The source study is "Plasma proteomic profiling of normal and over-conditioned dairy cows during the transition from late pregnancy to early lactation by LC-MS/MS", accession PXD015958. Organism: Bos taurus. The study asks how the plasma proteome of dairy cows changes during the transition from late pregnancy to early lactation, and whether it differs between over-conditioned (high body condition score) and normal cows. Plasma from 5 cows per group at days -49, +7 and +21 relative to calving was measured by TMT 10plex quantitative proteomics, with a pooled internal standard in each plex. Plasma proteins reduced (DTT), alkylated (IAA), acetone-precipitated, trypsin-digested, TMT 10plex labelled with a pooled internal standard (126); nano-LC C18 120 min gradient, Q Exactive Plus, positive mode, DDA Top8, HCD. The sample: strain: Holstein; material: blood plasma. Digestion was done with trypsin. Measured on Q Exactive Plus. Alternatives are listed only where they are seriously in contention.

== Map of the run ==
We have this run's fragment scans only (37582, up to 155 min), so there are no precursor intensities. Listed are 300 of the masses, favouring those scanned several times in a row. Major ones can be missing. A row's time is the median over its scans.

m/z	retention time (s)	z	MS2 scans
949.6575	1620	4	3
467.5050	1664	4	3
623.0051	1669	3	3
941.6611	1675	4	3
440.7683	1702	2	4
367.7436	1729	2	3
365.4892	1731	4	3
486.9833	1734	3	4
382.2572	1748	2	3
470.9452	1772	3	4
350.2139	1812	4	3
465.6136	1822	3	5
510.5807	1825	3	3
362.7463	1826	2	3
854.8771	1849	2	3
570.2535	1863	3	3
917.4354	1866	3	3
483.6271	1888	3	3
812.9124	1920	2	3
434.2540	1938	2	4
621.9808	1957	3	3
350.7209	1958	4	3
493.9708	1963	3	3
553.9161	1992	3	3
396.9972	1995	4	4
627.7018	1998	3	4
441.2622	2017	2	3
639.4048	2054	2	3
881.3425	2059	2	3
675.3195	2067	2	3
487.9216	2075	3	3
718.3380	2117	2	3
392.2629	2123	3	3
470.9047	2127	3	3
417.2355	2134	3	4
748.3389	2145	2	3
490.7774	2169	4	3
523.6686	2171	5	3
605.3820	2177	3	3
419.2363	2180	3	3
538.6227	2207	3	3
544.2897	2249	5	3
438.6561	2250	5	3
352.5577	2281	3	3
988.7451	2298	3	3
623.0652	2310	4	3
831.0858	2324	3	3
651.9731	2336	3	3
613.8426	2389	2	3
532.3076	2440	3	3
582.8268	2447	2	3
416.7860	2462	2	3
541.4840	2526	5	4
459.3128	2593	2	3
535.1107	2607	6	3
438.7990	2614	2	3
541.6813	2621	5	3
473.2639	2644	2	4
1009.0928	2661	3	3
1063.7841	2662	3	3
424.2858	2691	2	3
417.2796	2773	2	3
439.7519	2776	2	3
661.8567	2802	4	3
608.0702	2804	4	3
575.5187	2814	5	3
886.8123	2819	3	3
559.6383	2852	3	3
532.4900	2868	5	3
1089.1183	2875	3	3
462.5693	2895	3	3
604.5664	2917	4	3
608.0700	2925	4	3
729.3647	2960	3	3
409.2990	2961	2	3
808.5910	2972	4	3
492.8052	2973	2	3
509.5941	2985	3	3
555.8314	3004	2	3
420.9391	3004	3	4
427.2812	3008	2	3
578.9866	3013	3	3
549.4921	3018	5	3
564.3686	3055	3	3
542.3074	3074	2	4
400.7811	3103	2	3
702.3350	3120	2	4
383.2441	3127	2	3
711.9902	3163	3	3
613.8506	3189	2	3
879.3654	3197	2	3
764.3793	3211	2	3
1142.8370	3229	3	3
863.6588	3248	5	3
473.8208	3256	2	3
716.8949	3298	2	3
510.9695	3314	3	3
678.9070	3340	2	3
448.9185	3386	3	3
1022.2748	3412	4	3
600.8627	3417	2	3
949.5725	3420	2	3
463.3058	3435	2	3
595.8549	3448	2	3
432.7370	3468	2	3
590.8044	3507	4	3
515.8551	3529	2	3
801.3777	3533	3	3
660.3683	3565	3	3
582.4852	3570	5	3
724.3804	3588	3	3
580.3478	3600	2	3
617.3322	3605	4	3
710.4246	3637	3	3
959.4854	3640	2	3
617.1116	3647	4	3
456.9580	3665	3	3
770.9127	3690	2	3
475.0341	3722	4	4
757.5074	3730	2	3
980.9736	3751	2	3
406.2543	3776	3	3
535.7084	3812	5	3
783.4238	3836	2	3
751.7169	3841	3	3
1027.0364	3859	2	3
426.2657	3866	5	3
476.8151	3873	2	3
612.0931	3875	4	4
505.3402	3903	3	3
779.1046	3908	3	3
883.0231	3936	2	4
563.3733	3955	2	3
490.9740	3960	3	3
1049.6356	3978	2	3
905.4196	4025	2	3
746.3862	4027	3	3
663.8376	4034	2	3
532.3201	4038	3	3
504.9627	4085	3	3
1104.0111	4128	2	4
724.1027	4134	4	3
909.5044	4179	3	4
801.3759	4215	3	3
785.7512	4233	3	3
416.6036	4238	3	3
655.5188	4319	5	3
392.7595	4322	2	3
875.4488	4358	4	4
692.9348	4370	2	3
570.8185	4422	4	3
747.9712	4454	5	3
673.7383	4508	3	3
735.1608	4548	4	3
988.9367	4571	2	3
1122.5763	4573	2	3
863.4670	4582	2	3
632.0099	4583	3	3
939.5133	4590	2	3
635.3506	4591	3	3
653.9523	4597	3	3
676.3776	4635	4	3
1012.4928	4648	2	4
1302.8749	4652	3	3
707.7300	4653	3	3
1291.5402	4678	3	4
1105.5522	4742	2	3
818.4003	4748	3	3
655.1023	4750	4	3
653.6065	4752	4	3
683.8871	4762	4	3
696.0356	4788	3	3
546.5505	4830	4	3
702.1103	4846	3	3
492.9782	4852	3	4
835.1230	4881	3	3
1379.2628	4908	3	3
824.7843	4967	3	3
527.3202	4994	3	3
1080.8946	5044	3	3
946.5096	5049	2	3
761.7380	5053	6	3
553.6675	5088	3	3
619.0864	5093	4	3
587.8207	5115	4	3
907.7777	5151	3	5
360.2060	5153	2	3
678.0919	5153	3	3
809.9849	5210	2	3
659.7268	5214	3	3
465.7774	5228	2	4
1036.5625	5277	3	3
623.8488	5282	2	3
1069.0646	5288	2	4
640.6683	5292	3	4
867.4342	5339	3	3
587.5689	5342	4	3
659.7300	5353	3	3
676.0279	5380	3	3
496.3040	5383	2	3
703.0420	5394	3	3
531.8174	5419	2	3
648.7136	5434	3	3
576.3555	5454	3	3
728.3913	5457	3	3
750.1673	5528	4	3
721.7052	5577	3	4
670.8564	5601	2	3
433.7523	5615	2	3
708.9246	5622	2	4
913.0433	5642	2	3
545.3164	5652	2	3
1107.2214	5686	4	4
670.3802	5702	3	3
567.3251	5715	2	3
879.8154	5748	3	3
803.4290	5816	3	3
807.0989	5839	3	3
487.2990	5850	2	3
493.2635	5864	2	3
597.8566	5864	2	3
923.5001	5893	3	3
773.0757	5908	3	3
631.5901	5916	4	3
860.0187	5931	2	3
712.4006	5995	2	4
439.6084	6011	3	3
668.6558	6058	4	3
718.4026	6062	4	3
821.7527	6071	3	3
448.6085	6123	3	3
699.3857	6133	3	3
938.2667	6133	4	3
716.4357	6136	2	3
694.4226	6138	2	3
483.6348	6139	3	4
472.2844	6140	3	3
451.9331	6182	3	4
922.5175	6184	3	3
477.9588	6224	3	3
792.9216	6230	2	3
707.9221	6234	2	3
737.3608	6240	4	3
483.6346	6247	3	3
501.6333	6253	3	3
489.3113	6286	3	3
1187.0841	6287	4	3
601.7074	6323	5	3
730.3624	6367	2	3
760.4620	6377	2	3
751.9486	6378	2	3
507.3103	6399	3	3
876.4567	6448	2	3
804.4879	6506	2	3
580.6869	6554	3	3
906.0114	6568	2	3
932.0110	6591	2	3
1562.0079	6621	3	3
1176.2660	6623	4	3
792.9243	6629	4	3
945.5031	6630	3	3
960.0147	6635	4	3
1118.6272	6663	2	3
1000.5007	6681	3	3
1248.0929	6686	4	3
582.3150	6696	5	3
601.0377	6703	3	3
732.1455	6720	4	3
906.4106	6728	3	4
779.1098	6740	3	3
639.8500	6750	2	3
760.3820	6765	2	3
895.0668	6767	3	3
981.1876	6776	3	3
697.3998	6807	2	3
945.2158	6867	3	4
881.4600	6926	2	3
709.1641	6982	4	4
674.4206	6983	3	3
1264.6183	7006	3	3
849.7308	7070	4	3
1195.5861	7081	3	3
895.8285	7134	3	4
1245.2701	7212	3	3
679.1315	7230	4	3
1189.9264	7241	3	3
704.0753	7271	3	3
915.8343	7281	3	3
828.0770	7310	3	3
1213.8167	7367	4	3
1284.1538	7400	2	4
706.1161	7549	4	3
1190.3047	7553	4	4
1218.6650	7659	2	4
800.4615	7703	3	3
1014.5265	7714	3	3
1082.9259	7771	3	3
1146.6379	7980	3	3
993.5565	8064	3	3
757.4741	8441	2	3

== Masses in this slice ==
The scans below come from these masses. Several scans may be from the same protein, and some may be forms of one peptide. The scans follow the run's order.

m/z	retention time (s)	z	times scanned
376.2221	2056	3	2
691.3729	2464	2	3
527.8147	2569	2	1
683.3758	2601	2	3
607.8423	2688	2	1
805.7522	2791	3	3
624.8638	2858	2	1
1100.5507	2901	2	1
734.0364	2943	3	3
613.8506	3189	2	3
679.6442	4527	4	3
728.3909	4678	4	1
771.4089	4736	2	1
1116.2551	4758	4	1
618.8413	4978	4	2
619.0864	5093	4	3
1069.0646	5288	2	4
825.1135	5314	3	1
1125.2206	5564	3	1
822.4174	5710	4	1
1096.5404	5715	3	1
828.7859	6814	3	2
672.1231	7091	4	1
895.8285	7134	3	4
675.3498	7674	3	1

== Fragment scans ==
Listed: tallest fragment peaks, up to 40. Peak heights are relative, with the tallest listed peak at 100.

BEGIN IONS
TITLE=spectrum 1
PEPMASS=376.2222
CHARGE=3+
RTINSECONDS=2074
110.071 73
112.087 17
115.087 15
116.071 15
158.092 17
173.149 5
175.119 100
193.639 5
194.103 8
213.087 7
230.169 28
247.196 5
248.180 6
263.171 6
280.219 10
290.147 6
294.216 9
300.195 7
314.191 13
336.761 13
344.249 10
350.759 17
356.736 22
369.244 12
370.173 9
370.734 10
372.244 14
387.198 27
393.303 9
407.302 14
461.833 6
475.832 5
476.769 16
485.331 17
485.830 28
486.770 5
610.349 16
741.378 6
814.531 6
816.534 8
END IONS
What each peak is: y1 175.119 | y2 290.147 | y3 387.198 | y3^2+ 194.103 | b1^2+ 193.639 | b4^2+ 314.191 | b5^2+ 370.734 | b7^2+ 476.769 | y1-NH3 158.092 | y3-NH3 370.173 | b4-NH3 610.349 | imm. R-NH3 112.087 | intact tag 230.169
Proposed peptide: [+229.1629]-RPSGIPDR - 99%
From: a variant or close relative of IGL@ protein (IGL@, Q3T101)

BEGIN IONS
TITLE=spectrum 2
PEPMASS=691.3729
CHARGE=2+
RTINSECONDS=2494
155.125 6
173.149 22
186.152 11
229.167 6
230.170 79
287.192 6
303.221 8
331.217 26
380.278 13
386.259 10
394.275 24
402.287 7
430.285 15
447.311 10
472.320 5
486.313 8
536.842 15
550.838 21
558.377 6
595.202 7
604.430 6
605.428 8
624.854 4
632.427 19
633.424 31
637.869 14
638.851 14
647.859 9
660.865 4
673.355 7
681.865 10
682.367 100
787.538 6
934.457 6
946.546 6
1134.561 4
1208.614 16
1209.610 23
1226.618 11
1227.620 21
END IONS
What each peak is: y5 595.202 | b1 331.217 | b2 430.285 | b3 787.538 | b7^2+ 638.851 | y6-H2O 934.457 | a1 303.221 | a2 402.287 | prec-H2O^2+ 682.367 | intact tag 230.170
Proposed peptide: [+229.1629]-TVK[+229.1629]P[+15.9949]SEC[+57.0215]S - 35%
From: IGL@ protein (IGL@, Q3T101), if the peptide is right

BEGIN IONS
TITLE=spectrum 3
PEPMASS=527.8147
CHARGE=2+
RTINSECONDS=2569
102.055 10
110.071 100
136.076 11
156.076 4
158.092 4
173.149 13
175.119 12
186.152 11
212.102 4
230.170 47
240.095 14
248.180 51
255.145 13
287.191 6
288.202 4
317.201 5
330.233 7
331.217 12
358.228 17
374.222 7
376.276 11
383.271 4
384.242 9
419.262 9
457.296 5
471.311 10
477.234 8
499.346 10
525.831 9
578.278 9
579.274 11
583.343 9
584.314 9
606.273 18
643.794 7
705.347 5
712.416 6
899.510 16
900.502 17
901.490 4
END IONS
What each peak is: y1 175.119 | y6 584.314 | b1 358.228 | b2 471.311 | b5 712.416 | y1-NH3 158.092 | y2-NH3 255.145 | a1 330.233 | intact tag 230.170
Proposed peptide: [+229.1629]-QIPGSAPR - 65%
From: a variant or close relative of IGL@ protein (IGL@, Q3T101), if the peptide is right

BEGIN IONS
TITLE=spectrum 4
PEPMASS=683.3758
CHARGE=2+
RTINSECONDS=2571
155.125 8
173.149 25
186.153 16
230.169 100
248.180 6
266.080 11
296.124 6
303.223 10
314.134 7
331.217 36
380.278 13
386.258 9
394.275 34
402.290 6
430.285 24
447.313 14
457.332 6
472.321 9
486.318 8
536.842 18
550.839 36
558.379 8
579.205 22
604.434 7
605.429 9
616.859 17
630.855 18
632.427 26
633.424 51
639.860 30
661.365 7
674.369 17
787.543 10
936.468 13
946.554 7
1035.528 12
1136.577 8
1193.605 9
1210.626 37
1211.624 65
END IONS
What each peak is: y2 266.080 | y5 579.205 | y6 936.468 | y7 1035.528 | b1 331.217 | b2 430.285 | b3 787.543 | b5^2+ 486.318 | b6^2+ 550.839 | b7^2+ 630.855 | a1 303.223 | a2 402.290 | prec-H2O^2+ 674.369 | int PSE-H2O 296.124 | int PSE 314.134 | intact tag 230.169
Proposed peptide: [+229.1629]-TVK[+229.1629]PSEC[+57.0215]S - 99%
From: IGL@ protein (IGL@, Q3T101)

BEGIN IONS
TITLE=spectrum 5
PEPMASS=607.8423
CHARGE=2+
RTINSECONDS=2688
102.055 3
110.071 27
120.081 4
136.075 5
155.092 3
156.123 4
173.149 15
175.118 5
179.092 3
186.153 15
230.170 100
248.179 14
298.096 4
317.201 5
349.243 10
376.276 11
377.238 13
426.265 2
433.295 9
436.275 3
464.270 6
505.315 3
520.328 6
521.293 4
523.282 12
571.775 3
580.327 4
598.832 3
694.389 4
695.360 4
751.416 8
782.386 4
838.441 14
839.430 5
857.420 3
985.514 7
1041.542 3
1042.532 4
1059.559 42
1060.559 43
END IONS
What each peak is: y1 376.276 | y2 433.295 | y3 520.328 | y5 694.389 | y6 751.416 | y7 838.441 | b1 377.238 | b2 464.270 | b3 521.293 | b5 695.360 | b6 782.386 | a1 349.243 | a2 436.275 | prec-H2O^2+ 598.832 | imm. F 120.081 | intact tag 230.170
Proposed peptide: [+229.1629]-FSGSSSGK[+229.1629] - 99%
From: a variant or close relative of IGL@ protein (IGL@, Q3T101)

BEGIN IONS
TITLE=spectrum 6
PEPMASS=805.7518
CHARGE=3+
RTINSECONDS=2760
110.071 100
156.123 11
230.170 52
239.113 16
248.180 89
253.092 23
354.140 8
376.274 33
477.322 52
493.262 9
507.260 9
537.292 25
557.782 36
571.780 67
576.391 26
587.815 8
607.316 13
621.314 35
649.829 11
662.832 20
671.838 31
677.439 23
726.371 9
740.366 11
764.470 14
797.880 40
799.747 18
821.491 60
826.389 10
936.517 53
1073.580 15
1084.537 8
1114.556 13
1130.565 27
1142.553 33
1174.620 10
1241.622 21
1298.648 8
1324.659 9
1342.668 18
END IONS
What each peak is: y1 376.274 | y2 477.322 | y3 576.391 | y4 677.439 | y5 764.470 | y6 821.491 | b13^2+ 826.389 | prec-H2O^3+ 799.747 | imm. H 110.071 | intact tag 230.170
Proposed peptide: SK[+229.1629]GSYSC[+57.0215]EVTHEGSTVTK[+229.1629] - 90%
From: IGL@ protein (IGL@, Q3T101)

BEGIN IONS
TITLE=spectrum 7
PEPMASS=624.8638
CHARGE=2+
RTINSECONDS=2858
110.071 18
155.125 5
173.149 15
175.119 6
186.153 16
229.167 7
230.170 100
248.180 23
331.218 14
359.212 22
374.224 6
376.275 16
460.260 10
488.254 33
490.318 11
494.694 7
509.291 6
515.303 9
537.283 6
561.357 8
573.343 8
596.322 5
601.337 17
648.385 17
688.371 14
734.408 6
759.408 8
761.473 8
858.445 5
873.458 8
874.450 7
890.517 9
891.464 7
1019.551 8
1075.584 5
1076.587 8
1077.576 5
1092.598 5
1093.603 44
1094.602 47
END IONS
What each peak is: y1 376.275 | y2 490.318 | y3 561.357 | y4 648.385 | y5 761.473 | y6 890.517 | b1 359.212 | b2 488.254 | b3 601.337 | b4 688.371 | b5 759.408 | b6 873.458 | a1 331.218 | a2 460.260 | a3 573.343 | intact tag 230.170
Proposed peptide: [+229.1629]-EELSANK[+229.1629] - 99%
From: a variant or close relative of IGL@ protein (IGL@, Q3T101)

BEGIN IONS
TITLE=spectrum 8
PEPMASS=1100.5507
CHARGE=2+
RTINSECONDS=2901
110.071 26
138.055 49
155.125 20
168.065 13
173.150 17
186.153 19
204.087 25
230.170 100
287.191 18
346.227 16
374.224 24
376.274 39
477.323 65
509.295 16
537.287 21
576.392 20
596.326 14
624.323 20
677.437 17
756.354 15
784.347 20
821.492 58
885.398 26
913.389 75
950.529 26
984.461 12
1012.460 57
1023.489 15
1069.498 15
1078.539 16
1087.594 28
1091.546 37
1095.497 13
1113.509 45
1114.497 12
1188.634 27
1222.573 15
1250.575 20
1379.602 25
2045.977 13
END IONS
Compared with scan 6, this peptide measures about 215.15 Da lighter. Shared peaks include that scan's y1, y2, y3, y4 and y6.
What each peak is: y1 376.274 | y2 477.323 | y3 576.392 | y4 677.437 | y6 821.492 | y7 950.529 | y8 1087.594 | y9 1188.634 | b1 287.191 | b2 374.224 | b3 537.287 | b4 624.323 | b5 784.347 | b6 913.389 | b7 1012.460 | b8 1113.509 | b9 1250.575 | b10 1379.602 | b8-H2O 1095.497 | a2 346.227 | a3 509.295 | a4 596.326 | a5 756.354 | a6 885.398 | a7 984.461 | a9 1222.573 | prec-H2O^2+ 1091.546 | imm. H 110.071 | intact tag 230.170
Proposed peptide: [+229.1629]-GSYSC[+57.0215]EVTHEGSTVTK[+229.1629] - 99%
From: IGL@ protein (IGL@, Q3T101)

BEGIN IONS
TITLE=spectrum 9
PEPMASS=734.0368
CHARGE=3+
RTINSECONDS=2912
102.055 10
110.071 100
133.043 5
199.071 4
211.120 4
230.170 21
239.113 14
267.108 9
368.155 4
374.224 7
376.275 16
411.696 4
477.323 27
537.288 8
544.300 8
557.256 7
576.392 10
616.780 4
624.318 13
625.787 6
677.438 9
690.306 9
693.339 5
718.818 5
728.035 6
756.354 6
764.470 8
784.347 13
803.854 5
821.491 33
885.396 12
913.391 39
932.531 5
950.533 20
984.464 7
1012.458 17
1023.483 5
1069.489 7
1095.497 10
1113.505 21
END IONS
Same neutral mass as scan 8, at another charge and at about the same time. The peaks in common include that scan's b7, b8, y1, y2, y3, y4, y6 and y7.
What each peak is: y1 376.275 | y2 477.323 | y3 576.392 | y4 677.438 | y5 764.470 | y6 821.491 | y7 950.533 | y8^2+ 544.300 | b2 374.224 | b3 537.288 | b4 624.318 | b5 784.347 | b6 913.391 | b7 1012.458 | b8 1113.505 | b9^2+ 625.787 | b10^2+ 690.306 | b11^2+ 718.818 | y7-H2O 932.531 | b8-H2O 1095.497 | b9-H2O^2+ 616.780 | b13-H2O^2+ 803.854 | a5 756.354 | a6 885.396 | a7 984.464 | prec-H2O^3+ 728.035 | int TH-CO 211.120 | int TH 239.113 | int HE 267.108 | int THE 368.155 | imm. E 102.055 | imm. H 110.071 | imm. C(cam) 133.043 | intact tag 230.170
Proposed peptide: [+229.1629]-GSYSC[+57.0215]EVTHEGSTVTK[+229.1629] - 99%
From: IGL@ protein (IGL@, Q3T101)

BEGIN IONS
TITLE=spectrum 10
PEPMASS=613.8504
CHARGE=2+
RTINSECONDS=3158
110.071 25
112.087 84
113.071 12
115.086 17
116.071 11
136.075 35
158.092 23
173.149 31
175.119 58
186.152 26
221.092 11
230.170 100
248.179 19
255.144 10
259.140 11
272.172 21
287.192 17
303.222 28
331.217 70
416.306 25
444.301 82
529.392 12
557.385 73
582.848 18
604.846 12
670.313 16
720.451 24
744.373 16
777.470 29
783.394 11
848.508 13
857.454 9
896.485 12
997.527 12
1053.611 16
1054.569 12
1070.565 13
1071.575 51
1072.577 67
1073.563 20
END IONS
What each peak is: y1 175.119 | y6 670.313 | y7 783.394 | y8 896.485 | b1 331.217 | b2 444.301 | b3 557.385 | b4 720.451 | b5 777.470 | y1-NH3 158.092 | a1 303.222 | a2 416.306 | a3 529.392 | prec-H2O^2+ 604.846 | int YG 221.092 | imm. R-NH3 112.087 | imm. Y 136.075 | intact tag 230.170
Proposed peptide: [+229.1629]-TIIYGSTSR - 75%; or [+229.1629]-TLIYGSTSR - 20%
The I/L forms fit the peaks equally well.
From: a variant or close relative of IGL@ protein (IGL@, Q3T101)

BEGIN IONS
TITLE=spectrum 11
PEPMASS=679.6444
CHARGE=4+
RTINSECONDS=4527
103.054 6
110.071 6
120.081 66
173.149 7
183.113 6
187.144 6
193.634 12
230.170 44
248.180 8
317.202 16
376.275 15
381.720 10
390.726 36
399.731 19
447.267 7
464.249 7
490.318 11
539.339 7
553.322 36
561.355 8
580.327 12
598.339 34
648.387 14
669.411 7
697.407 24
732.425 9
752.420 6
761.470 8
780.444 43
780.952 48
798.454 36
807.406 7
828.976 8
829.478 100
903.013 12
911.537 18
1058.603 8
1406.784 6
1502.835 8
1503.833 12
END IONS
Compared with scan 7, this peptide measures about 1466.84 Da heavier. Shared peaks include that scan's y1, y2, y3, y4 and y5.
What each peak is: y1 376.275 | y2 490.318 | y3 561.355 | y4 648.387 | y5 761.470 | y9^2+ 732.425 | y10^2+ 780.952 | y11^2+ 829.478 | y11^3+ 553.322 | y12^2+ 903.013 | b1 317.202 | b4 598.339 | b5 697.407 | b6 798.454 | b7 911.537 | b8 1058.603 | b4-H2O 580.327 | b6-H2O 780.444 | a5 669.411 | imm. F 120.081 | intact tag 230.170
Proposed peptide: [+229.1629]-SPPSVTLFPPSK[+229.1629]EELSANK[+229.1629] - 99%
From: a variant or close relative of IGL@ protein (IGL@, Q3T101)

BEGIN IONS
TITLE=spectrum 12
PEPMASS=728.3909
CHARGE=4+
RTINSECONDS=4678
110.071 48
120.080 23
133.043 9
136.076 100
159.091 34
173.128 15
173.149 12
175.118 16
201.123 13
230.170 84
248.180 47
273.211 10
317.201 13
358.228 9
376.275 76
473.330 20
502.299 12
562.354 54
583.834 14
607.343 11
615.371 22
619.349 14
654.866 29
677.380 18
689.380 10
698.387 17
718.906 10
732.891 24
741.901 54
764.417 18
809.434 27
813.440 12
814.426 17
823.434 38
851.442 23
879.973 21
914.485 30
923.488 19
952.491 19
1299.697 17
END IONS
What each peak is: y1 376.275 | y2 562.354 | y3 677.380 | y4 764.417 | y5 851.442 | y6 952.491 | b1 358.228 | b5^2+ 502.299 | b6^2+ 583.834 | b7^2+ 619.349 | b8^2+ 654.866 | b9^2+ 698.387 | b10^2+ 741.901 | b11^2+ 823.434 | b12^2+ 879.973 | b13^2+ 923.488 | b9-H2O^2+ 689.380 | b10-H2O^2+ 732.891 | b11-H2O^2+ 814.426 | b13-H2O^2+ 914.485 | int LS-CO 173.128 | int LS 201.123 | imm. Y 136.076 | imm. W 159.091 | intact tag 230.170
Proposed peptide: [+229.1629]-QSNSK[+229.1629]YAASSYLSLTSSDWK[+229.1629] - 99%
From: IGL@ protein (IGL@, Q3T101)

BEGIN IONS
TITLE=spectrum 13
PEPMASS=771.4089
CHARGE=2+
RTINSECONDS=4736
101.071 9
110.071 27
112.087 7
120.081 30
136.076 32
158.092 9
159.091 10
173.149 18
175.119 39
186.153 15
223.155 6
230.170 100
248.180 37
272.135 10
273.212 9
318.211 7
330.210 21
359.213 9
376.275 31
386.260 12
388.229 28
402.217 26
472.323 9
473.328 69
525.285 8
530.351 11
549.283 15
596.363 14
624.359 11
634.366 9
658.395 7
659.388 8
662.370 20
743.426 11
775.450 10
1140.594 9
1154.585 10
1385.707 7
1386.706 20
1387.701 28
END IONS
What each peak is: y1 175.119 | y3 388.229 | y9 1140.594 | b2 402.217 | b3 549.283 | b4 662.370 | b5 775.450 | b8 1154.585 | y1-NH3 158.092 | y2-NH3 272.135 | imm. R-NH3 112.087 | imm. F 120.081 | imm. Y 136.076 | intact tag 230.170
Proposed peptide: [+229.1629]-GDFIITYDVNR - 99%
From: Inter-alpha-trypsin inhibitor heavy chain H3 (ITIH3, P56652)

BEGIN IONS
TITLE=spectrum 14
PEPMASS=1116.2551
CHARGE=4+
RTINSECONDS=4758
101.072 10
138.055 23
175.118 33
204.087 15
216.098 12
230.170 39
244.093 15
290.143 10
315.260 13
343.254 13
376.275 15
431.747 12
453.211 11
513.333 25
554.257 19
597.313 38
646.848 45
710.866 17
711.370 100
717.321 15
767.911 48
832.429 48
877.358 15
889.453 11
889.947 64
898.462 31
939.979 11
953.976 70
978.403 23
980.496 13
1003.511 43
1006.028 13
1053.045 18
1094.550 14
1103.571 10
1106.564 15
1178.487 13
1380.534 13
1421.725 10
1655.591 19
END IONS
What each peak is: y1 175.118 | y2 290.143 | y3 453.211 | y4 554.257 | y5 717.321 | y6 877.358 | y7 978.403 | y9 1178.487 | y11 1380.534 | y13 1655.591 | b3^2+ 431.747 | b6^2+ 597.313 | b7^2+ 646.848 | b8 1421.725 | b8^2+ 711.370 | b9^2+ 767.911 | b10^2+ 832.429 | b11^2+ 889.947 | b12^2+ 953.976 | b13^2+ 1003.511 | b14^2+ 1053.045 | b15^2+ 1103.571 | b15-H2O^2+ 1094.550 | int SQ 216.098 | int DQ 244.093 | imm. Q 101.072 | intact tag 230.170
Proposed peptide: [+229.1629]-K[+229.1629]C[+57.0215]DTTEVELEDQVVTASQSNIC[+57.0215]DSDAETC[+57.0215]YTYDR selected as M+1 - 70%; or [+229.1629]-K[+229.1629]C[+57.0215]DTTEVELEDQVVTASQSN[+0.9840]IC[+57.0215]DSDAETC[+57.0215]YTYDR - 20%; or [+229.1629]-K[+229.1629]C[+57.0215]DTTEVELEDQVVTASQ[+0.9840]SNIC[+57.0215]DSDAETC[+57.0215]YTYDR - 5%
The extra dalton could be deamidation or an isotope peak.
From: Joining chain of multimeric IgA and IgM (JCHAIN, A0AAA9SFD8)

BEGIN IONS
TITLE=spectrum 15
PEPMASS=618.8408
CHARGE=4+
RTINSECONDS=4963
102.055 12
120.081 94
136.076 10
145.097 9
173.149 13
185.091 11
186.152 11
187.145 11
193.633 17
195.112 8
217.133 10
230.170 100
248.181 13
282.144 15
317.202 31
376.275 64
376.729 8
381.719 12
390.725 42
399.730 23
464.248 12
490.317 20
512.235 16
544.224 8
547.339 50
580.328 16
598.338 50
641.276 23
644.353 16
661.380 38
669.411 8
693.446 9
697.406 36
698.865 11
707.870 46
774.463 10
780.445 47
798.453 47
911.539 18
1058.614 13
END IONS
What each peak is: y1 376.275 | y2 490.317 | y3 547.339 | y4 661.380 | y5 774.463 | y11^2+ 707.870 | b1 317.202 | b4 598.338 | b5 697.406 | b6 798.453 | b7 911.539 | b8 1058.614 | y4-NH3 644.353 | y11-H2O^2+ 698.865 | b4-H2O 580.328 | b6-H2O 780.445 | a5 669.411 | int PS 185.091 | int PP 195.112 | int PPS 282.144 | int PPSTE 512.235 | int PSTEE 544.224 | int PPSTEE 641.276 | imm. E 102.055 | imm. F 120.081 | intact tag 230.170
Proposed peptide: [+229.1629]-SPPSVTLFPPSTEELNGNK[+229.1629] - 99%
From: IGL@ protein (IGL@, Q3T101)

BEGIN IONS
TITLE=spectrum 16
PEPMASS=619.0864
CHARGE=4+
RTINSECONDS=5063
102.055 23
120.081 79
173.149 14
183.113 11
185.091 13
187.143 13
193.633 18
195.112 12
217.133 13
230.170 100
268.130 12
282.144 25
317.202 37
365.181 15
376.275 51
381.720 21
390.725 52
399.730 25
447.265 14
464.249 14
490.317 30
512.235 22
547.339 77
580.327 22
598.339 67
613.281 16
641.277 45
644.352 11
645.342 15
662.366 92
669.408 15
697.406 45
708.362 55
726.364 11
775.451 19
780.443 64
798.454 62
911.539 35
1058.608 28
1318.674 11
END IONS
Compared with scan 15, the neutral mass is about 0.98 Da heavier. The peaks in common include scan 15's b4, b5, b6, b7, b8, y1, y2 and y3. Moved by the same mass, divided by the ion's charge: scan 15's y4 to 662.366, y5 to 775.451, y11^2+ to 708.362.
What each peak is: y1 376.275 | y2 490.317 | y3 547.339 | y4 662.366 | y5 775.451 | y10 1318.674 | y11^2+ 708.362 | b1 317.202 | b4 598.339 | b5 697.406 | b6 798.454 | b7 911.539 | b8 1058.608 | y4-H2O 644.352 | y4-NH3 645.342 | b4-H2O 580.327 | b6-H2O 780.443 | a5 669.408 | int PS 185.091 | int PP 195.112 | int PPS 282.144 | int PPSTE 512.235 | int PPSTEE 641.277 | imm. E 102.055 | imm. F 120.081 | intact tag 230.170
Proposed peptide: [+229.1629]-SPPSVTLFPPSTEELN[+0.9840]GNK[+229.1629] - 99%
From: IGL@ protein (IGL@, Q3T101)

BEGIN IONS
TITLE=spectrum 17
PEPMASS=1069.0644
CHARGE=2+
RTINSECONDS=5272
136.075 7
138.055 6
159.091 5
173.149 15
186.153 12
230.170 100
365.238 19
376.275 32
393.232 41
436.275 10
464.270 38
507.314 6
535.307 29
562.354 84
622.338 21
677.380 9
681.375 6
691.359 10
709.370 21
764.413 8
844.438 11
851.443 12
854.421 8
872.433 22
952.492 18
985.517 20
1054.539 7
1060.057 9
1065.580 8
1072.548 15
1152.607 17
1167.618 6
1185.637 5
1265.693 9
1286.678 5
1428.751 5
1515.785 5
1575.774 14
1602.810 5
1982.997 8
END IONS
Against scan 12, this peptide measures about 773.42 Da lighter. Shared peaks include scan 12's y1, y2, y3, y4, y5 and y6.
What each peak is: y1 376.275 | y2 562.354 | y3 677.380 | y4 764.413 | y5 851.443 | y6 952.492 | y7 1065.580 | y8 1152.607 | y9 1265.693 | y10 1428.751 | y11 1515.785 | y12 1602.810 | b1 393.232 | b2 464.270 | b3 535.307 | b4 622.338 | b5 709.370 | b6 872.433 | b7 985.517 | b8 1072.548 | b9 1185.637 | b10 1286.678 | b13 1575.774 | b5-H2O 691.359 | b6-H2O 854.421 | b8-H2O 1054.539 | b9-H2O 1167.618 | a1 365.238 | a2 436.275 | a3 507.314 | a5 681.375 | a6 844.438 | prec-H2O^2+ 1060.057 | imm. Y 136.075 | imm. W 159.091 | intact tag 230.170
Proposed peptide: [+229.1629]-YAASSYLSLTSSDWK[+229.1629] - 99%
From: IGL@ protein (IGL@, Q3T101)

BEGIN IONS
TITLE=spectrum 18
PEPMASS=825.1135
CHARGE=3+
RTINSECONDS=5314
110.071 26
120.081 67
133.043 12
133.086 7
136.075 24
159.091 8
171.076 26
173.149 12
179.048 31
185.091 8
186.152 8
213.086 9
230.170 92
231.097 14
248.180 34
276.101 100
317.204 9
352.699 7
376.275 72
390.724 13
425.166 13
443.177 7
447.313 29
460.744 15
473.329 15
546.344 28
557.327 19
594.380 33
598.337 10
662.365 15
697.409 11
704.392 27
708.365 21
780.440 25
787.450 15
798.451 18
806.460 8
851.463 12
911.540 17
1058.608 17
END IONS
Same neutral mass as scan 16, at another charge, but 4 min later. Shared peaks include that scan's b4, b5, b6, b7, b8, y1, y4 and y11^2+.
What each peak is: y1 376.275 | y4 662.365 | y11^2+ 708.365 | b1 317.204 | b4 598.337 | b5 697.409 | b6 798.451 | b7 911.540 | b8 1058.608 | b6-H2O 780.440 | imm. F 120.081 | intact tag 230.170
Proposed peptide: [+229.1629]-SPPSVTLFPPSTEELN[+0.9840]GNK[+229.1629] - 55%; or [+229.1629]-SPPSVTLFPPSTEELNGN[+0.9840]K[+229.1629] - 35%
The site of the modification is ambiguous.
From: IGL@ protein (IGL@, Q3T101)

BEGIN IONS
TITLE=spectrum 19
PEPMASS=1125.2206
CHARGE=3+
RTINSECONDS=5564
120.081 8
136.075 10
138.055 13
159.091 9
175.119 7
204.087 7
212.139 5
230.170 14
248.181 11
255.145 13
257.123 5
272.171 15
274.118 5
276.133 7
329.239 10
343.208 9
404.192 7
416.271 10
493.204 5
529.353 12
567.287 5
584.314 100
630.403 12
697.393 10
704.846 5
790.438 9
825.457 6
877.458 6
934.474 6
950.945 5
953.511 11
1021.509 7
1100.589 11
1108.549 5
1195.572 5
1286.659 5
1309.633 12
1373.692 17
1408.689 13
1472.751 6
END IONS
What each peak is: y1 175.119 | y2 272.171 | y3 343.208 | y6 584.314 | y7 697.393 | y8 825.457 | y9 953.511 | y10 1100.589 | y11 1286.659 | y12 1373.692 | y13 1472.751 | b1 329.239 | b2 416.271 | b3 529.353 | b4 630.403 | b5 790.438 | b6 877.458 | b7 934.474 | b8 1021.509 | b9 1108.549 | b10 1195.572 | b11 1309.633 | b12 1408.689 | y2-NH3 255.145 | y6-NH3 567.287 | int QQ 257.123 | int SW 274.118 | int FQ 276.133 | int FQQ 404.192 | imm. F 120.081 | imm. Y 136.075 | imm. W 159.091 | intact tag 230.170
Proposed peptide: [+229.1629]-VSITC[+57.0215]SGSSSNVGTGNYVSWFQQIPGSAPR selected as M+1 - 90%

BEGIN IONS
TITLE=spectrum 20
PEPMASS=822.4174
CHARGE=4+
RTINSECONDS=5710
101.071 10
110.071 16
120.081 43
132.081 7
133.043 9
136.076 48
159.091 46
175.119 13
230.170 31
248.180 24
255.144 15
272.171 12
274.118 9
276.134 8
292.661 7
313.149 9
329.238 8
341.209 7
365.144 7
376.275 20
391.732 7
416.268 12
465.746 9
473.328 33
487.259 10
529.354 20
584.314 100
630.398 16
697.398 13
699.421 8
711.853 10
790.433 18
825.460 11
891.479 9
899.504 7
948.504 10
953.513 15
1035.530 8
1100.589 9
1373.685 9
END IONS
What each peak is: y1 175.119 | y2 272.171 | y5 487.259 | y6 584.314 | y6^2+ 292.661 | y7 697.398 | y8 825.460 | y9 953.513 | y10 1100.589 | y12 1373.685 | b1 329.238 | b2 416.268 | b3 529.354 | b4 630.398 | b5 790.433 | b6 891.479 | b7 948.504 | b8 1035.530 | y2-NH3 255.144 | int SW 274.118 | int FQ 276.134 | int PGSA 313.149 | imm. Q 101.071 | imm. F 120.081 | imm. C(cam) 133.043 | imm. Y 136.076 | imm. W 159.091 | intact tag 230.170
Proposed peptide: [+229.1629]-VSITC[+57.0215]TGSSSNVGNGYVSWFQQIPGSAPR selected as M+1 - 90%

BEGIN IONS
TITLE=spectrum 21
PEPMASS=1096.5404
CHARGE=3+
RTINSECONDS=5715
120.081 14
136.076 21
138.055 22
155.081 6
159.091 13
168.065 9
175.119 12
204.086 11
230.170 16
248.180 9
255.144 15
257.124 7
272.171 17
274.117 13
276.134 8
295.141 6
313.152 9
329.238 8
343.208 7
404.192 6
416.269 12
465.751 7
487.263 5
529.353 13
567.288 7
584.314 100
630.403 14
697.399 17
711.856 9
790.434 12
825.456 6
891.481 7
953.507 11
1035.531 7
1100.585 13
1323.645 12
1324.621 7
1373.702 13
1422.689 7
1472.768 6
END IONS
What each peak is: y1 175.119 | y2 272.171 | y3 343.208 | y5 487.263 | y6 584.314 | y7 697.399 | b1 329.238 | b2 416.269 | b3 529.353 | b4 630.403 | b5 790.434 | b11 1323.645 | b12 1422.689 | y2-NH3 255.144 | y6-NH3 567.288 | int PG 155.081 | int SW 274.117 | int PGSA 313.152 | imm. Y 136.076 | imm. W 159.091 | intact tag 230.170
Proposed peptide: [+229.1629]-VSITC[+57.0215]SGSSTNVGN[+0.9840]GYVSWYQLIPGSAPR - 80%
From: a variant or close relative of IGL@ protein (IGL@, Q3T101), if the peptide is right

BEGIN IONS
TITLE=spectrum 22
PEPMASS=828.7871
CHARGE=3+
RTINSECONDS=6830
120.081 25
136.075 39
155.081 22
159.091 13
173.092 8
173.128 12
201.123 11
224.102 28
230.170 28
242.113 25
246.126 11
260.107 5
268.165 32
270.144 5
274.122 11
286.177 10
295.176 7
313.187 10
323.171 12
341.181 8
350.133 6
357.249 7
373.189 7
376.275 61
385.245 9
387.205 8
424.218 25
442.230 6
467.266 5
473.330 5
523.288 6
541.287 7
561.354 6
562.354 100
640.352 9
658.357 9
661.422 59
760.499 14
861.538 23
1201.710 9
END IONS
What each peak is: y1 376.275 | y2 562.354 | y3 661.422 | y5 861.538 | y9 1201.710 | b2 173.092 | b3 286.177 | b4 385.245 | b6 658.357 | b2-H2O 155.081 | b3-H2O 268.165 | b6-H2O 640.352 | a4 357.249 | int IS-CO 173.128 | int IS 201.123 | int PGS-H2O 224.102 | int PGS 242.113 | int C[+57.0215]L-CO 246.126 | int VC[+57.0215] 260.107 | int C[+57.0215]L 274.122 | int PGSV 341.181 | int SDF 350.133 | int LVC[+57.0215] 373.189 | int C[+57.0215]LI 387.205 | int PGSVT 442.230 | imm. F 120.081 | imm. Y 136.075 | imm. W 159.091 | intact tag 230.170
Proposed peptide: ATLVC[+57.0215]LISDFYPGSVTVVWK[+229.1629] - 99%
From: IGL@ protein (IGL@, Q3T101)

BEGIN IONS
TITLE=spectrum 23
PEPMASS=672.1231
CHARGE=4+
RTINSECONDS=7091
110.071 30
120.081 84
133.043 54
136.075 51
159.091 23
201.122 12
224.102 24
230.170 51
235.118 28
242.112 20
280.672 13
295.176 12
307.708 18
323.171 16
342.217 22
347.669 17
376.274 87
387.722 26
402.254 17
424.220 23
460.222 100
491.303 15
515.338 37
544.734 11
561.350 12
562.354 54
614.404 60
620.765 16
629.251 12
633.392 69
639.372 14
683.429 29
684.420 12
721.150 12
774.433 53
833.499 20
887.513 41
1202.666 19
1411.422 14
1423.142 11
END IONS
What each peak is: y1 376.274 | y2 562.354 | y3 633.392 | y5 833.499 | b2 402.254 | b3 515.338 | b4 614.404 | b5 774.433 | b6 887.513 | b9 1202.666 | int IS 201.122 | int PGS-H2O 224.102 | int PGS 242.112 | imm. F 120.081 | imm. C(cam) 133.043 | imm. Y 136.075 | imm. W 159.091 | intact tag 230.170
Proposed peptide: [+229.1629]-ATLVC[+57.0215]LISDFYPGSVTVAWK[+229.1629] - 99%
From: a variant or close relative of IGL@ protein (IGL@, Q3T101)

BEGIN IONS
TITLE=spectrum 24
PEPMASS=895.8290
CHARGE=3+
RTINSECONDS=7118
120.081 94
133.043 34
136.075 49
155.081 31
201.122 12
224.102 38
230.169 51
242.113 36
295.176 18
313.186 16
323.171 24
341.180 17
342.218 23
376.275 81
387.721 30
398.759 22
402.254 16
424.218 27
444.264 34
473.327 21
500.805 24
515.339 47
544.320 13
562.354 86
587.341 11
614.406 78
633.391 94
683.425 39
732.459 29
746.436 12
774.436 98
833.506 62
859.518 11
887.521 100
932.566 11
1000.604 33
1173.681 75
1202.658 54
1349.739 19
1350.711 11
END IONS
Same neutral mass as scan 23, in a different charge state and at about the same time. Recurring here: that scan's b4, b5, b6, b9, y1, y2, y3 and y5.
What each peak is: y1 376.275 | y2 562.354 | y3 633.391 | y4 732.459 | y5 833.506 | y6 932.566 | y9 1173.681 | y9^2+ 587.341 | b2 402.254 | b3 515.339 | b4 614.406 | b5 774.436 | b6 887.521 | b7 1000.604 | b9 1202.658 | b10 1349.739 | int PG 155.081 | int IS 201.122 | int PGS-H2O 224.102 | int PGS 242.113 | int PGSV 341.180 | imm. F 120.081 | imm. C(cam) 133.043 | imm. Y 136.075 | intact tag 230.169
Proposed peptide: [+229.1629]-ATLVC[+57.0215]LISDFYPGSVTVAWK[+229.1629] - 99%
From: a variant or close relative of IGL@ protein (IGL@, Q3T101)

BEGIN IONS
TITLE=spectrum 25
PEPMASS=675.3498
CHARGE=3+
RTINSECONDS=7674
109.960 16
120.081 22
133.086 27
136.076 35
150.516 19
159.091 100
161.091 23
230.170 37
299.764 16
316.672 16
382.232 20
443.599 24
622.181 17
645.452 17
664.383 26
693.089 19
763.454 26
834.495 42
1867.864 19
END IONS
What each peak is: y2 161.091 | b4 664.383 | b5 763.454 | b6 834.495 | imm. Y 136.076 | imm. W 159.091 | intact tag 230.170
Proposed peptide: [+229.1629]-LASYVAWIDGVMAEGAAA - 60%
From: Complement factor D (CFD, Q3T0A3), if the peptide is right

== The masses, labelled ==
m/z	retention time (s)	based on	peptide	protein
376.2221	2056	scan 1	[+229.1629]-RPSGIPDR	a variant or close relative of IGL@
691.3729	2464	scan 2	[+229.1629]-TVK[+229.1629]P[+15.9949]SEC[+57.0215]S (only a guess)	IGL@, if the peptide is right
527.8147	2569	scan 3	[+229.1629]-QIPGSAPR (uncertain)	a variant or close relative of IGL@, if the peptide is right
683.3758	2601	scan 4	[+229.1629]-TVK[+229.1629]PSEC[+57.0215]S	IGL@
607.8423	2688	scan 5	[+229.1629]-FSGSSSGK[+229.1629]	a variant or close relative of IGL@
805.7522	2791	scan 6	SK[+229.1629]GSYSC[+57.0215]EVTHEGSTVTK[+229.1629]	IGL@
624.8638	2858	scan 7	[+229.1629]-EELSANK[+229.1629]	a variant or close relative of IGL@
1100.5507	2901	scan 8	[+229.1629]-GSYSC[+57.0215]EVTHEGSTVTK[+229.1629]	IGL@
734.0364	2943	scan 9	[+229.1629]-GSYSC[+57.0215]EVTHEGSTVTK[+229.1629]	IGL@
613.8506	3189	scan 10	[+229.1629]-TIIYGSTSR (I or L uncertain)	a variant or close relative of IGL@
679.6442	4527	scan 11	[+229.1629]-SPPSVTLFPPSK[+229.1629]EELSANK[+229.1629]	a variant or close relative of IGL@
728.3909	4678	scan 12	[+229.1629]-QSNSK[+229.1629]YAASSYLSLTSSDWK[+229.1629]	IGL@
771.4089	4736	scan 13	[+229.1629]-GDFIITYDVNR	ITIH3
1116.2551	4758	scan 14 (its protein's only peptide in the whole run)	[+229.1629]-K[+229.1629]C[+57.0215]DTTEVELEDQVVTASQSNIC[+57.0215]DSDAETC[+57.0215]YTYDR selected as M+1 (uncertain)	JCHAIN (rests on one peptide)
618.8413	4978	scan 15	[+229.1629]-SPPSVTLFPPSTEELNGNK[+229.1629]	IGL@
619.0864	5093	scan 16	[+229.1629]-SPPSVTLFPPSTEELN[+0.9840]GNK[+229.1629]	IGL@
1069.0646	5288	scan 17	[+229.1629]-YAASSYLSLTSSDWK[+229.1629]	IGL@
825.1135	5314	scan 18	[+229.1629]-SPPSVTLFPPSTEELN[+0.9840]GNK[+229.1629] (site uncertain)	IGL@
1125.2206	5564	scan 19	[+229.1629]-VSITC[+57.0215]SGSSSNVGTGNYVSWFQQIPGSAPR selected as M+1	-
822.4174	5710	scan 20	[+229.1629]-VSITC[+57.0215]TGSSSNVGNGYVSWFQQIPGSAPR selected as M+1	-
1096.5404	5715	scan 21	[+229.1629]-VSITC[+57.0215]SGSSTNVGN[+0.9840]GYVSWYQLIPGSAPR (uncertain)	a variant or close relative of IGL@, if the peptide is right
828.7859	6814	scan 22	ATLVC[+57.0215]LISDFYPGSVTVVWK[+229.1629]	IGL@
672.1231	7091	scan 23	[+229.1629]-ATLVC[+57.0215]LISDFYPGSVTVAWK[+229.1629]	a variant or close relative of IGL@
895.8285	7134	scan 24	[+229.1629]-ATLVC[+57.0215]LISDFYPGSVTVAWK[+229.1629]	a variant or close relative of IGL@
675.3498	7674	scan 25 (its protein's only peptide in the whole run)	[+229.1629]-LASYVAWIDGVMAEGAAA (uncertain)	CFD, if the peptide is right (rests on one peptide)

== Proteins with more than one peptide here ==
- Scans 1, 4, 5, 6, 7, 8, 9, 10, 11, 12, 15, 16, 17, 18, 22, 23 and 24: 13 peptides of IGL@ protein (IGL@, Q3T101) or of its close relatives. Scans 2, 3 and 21 may belong here too.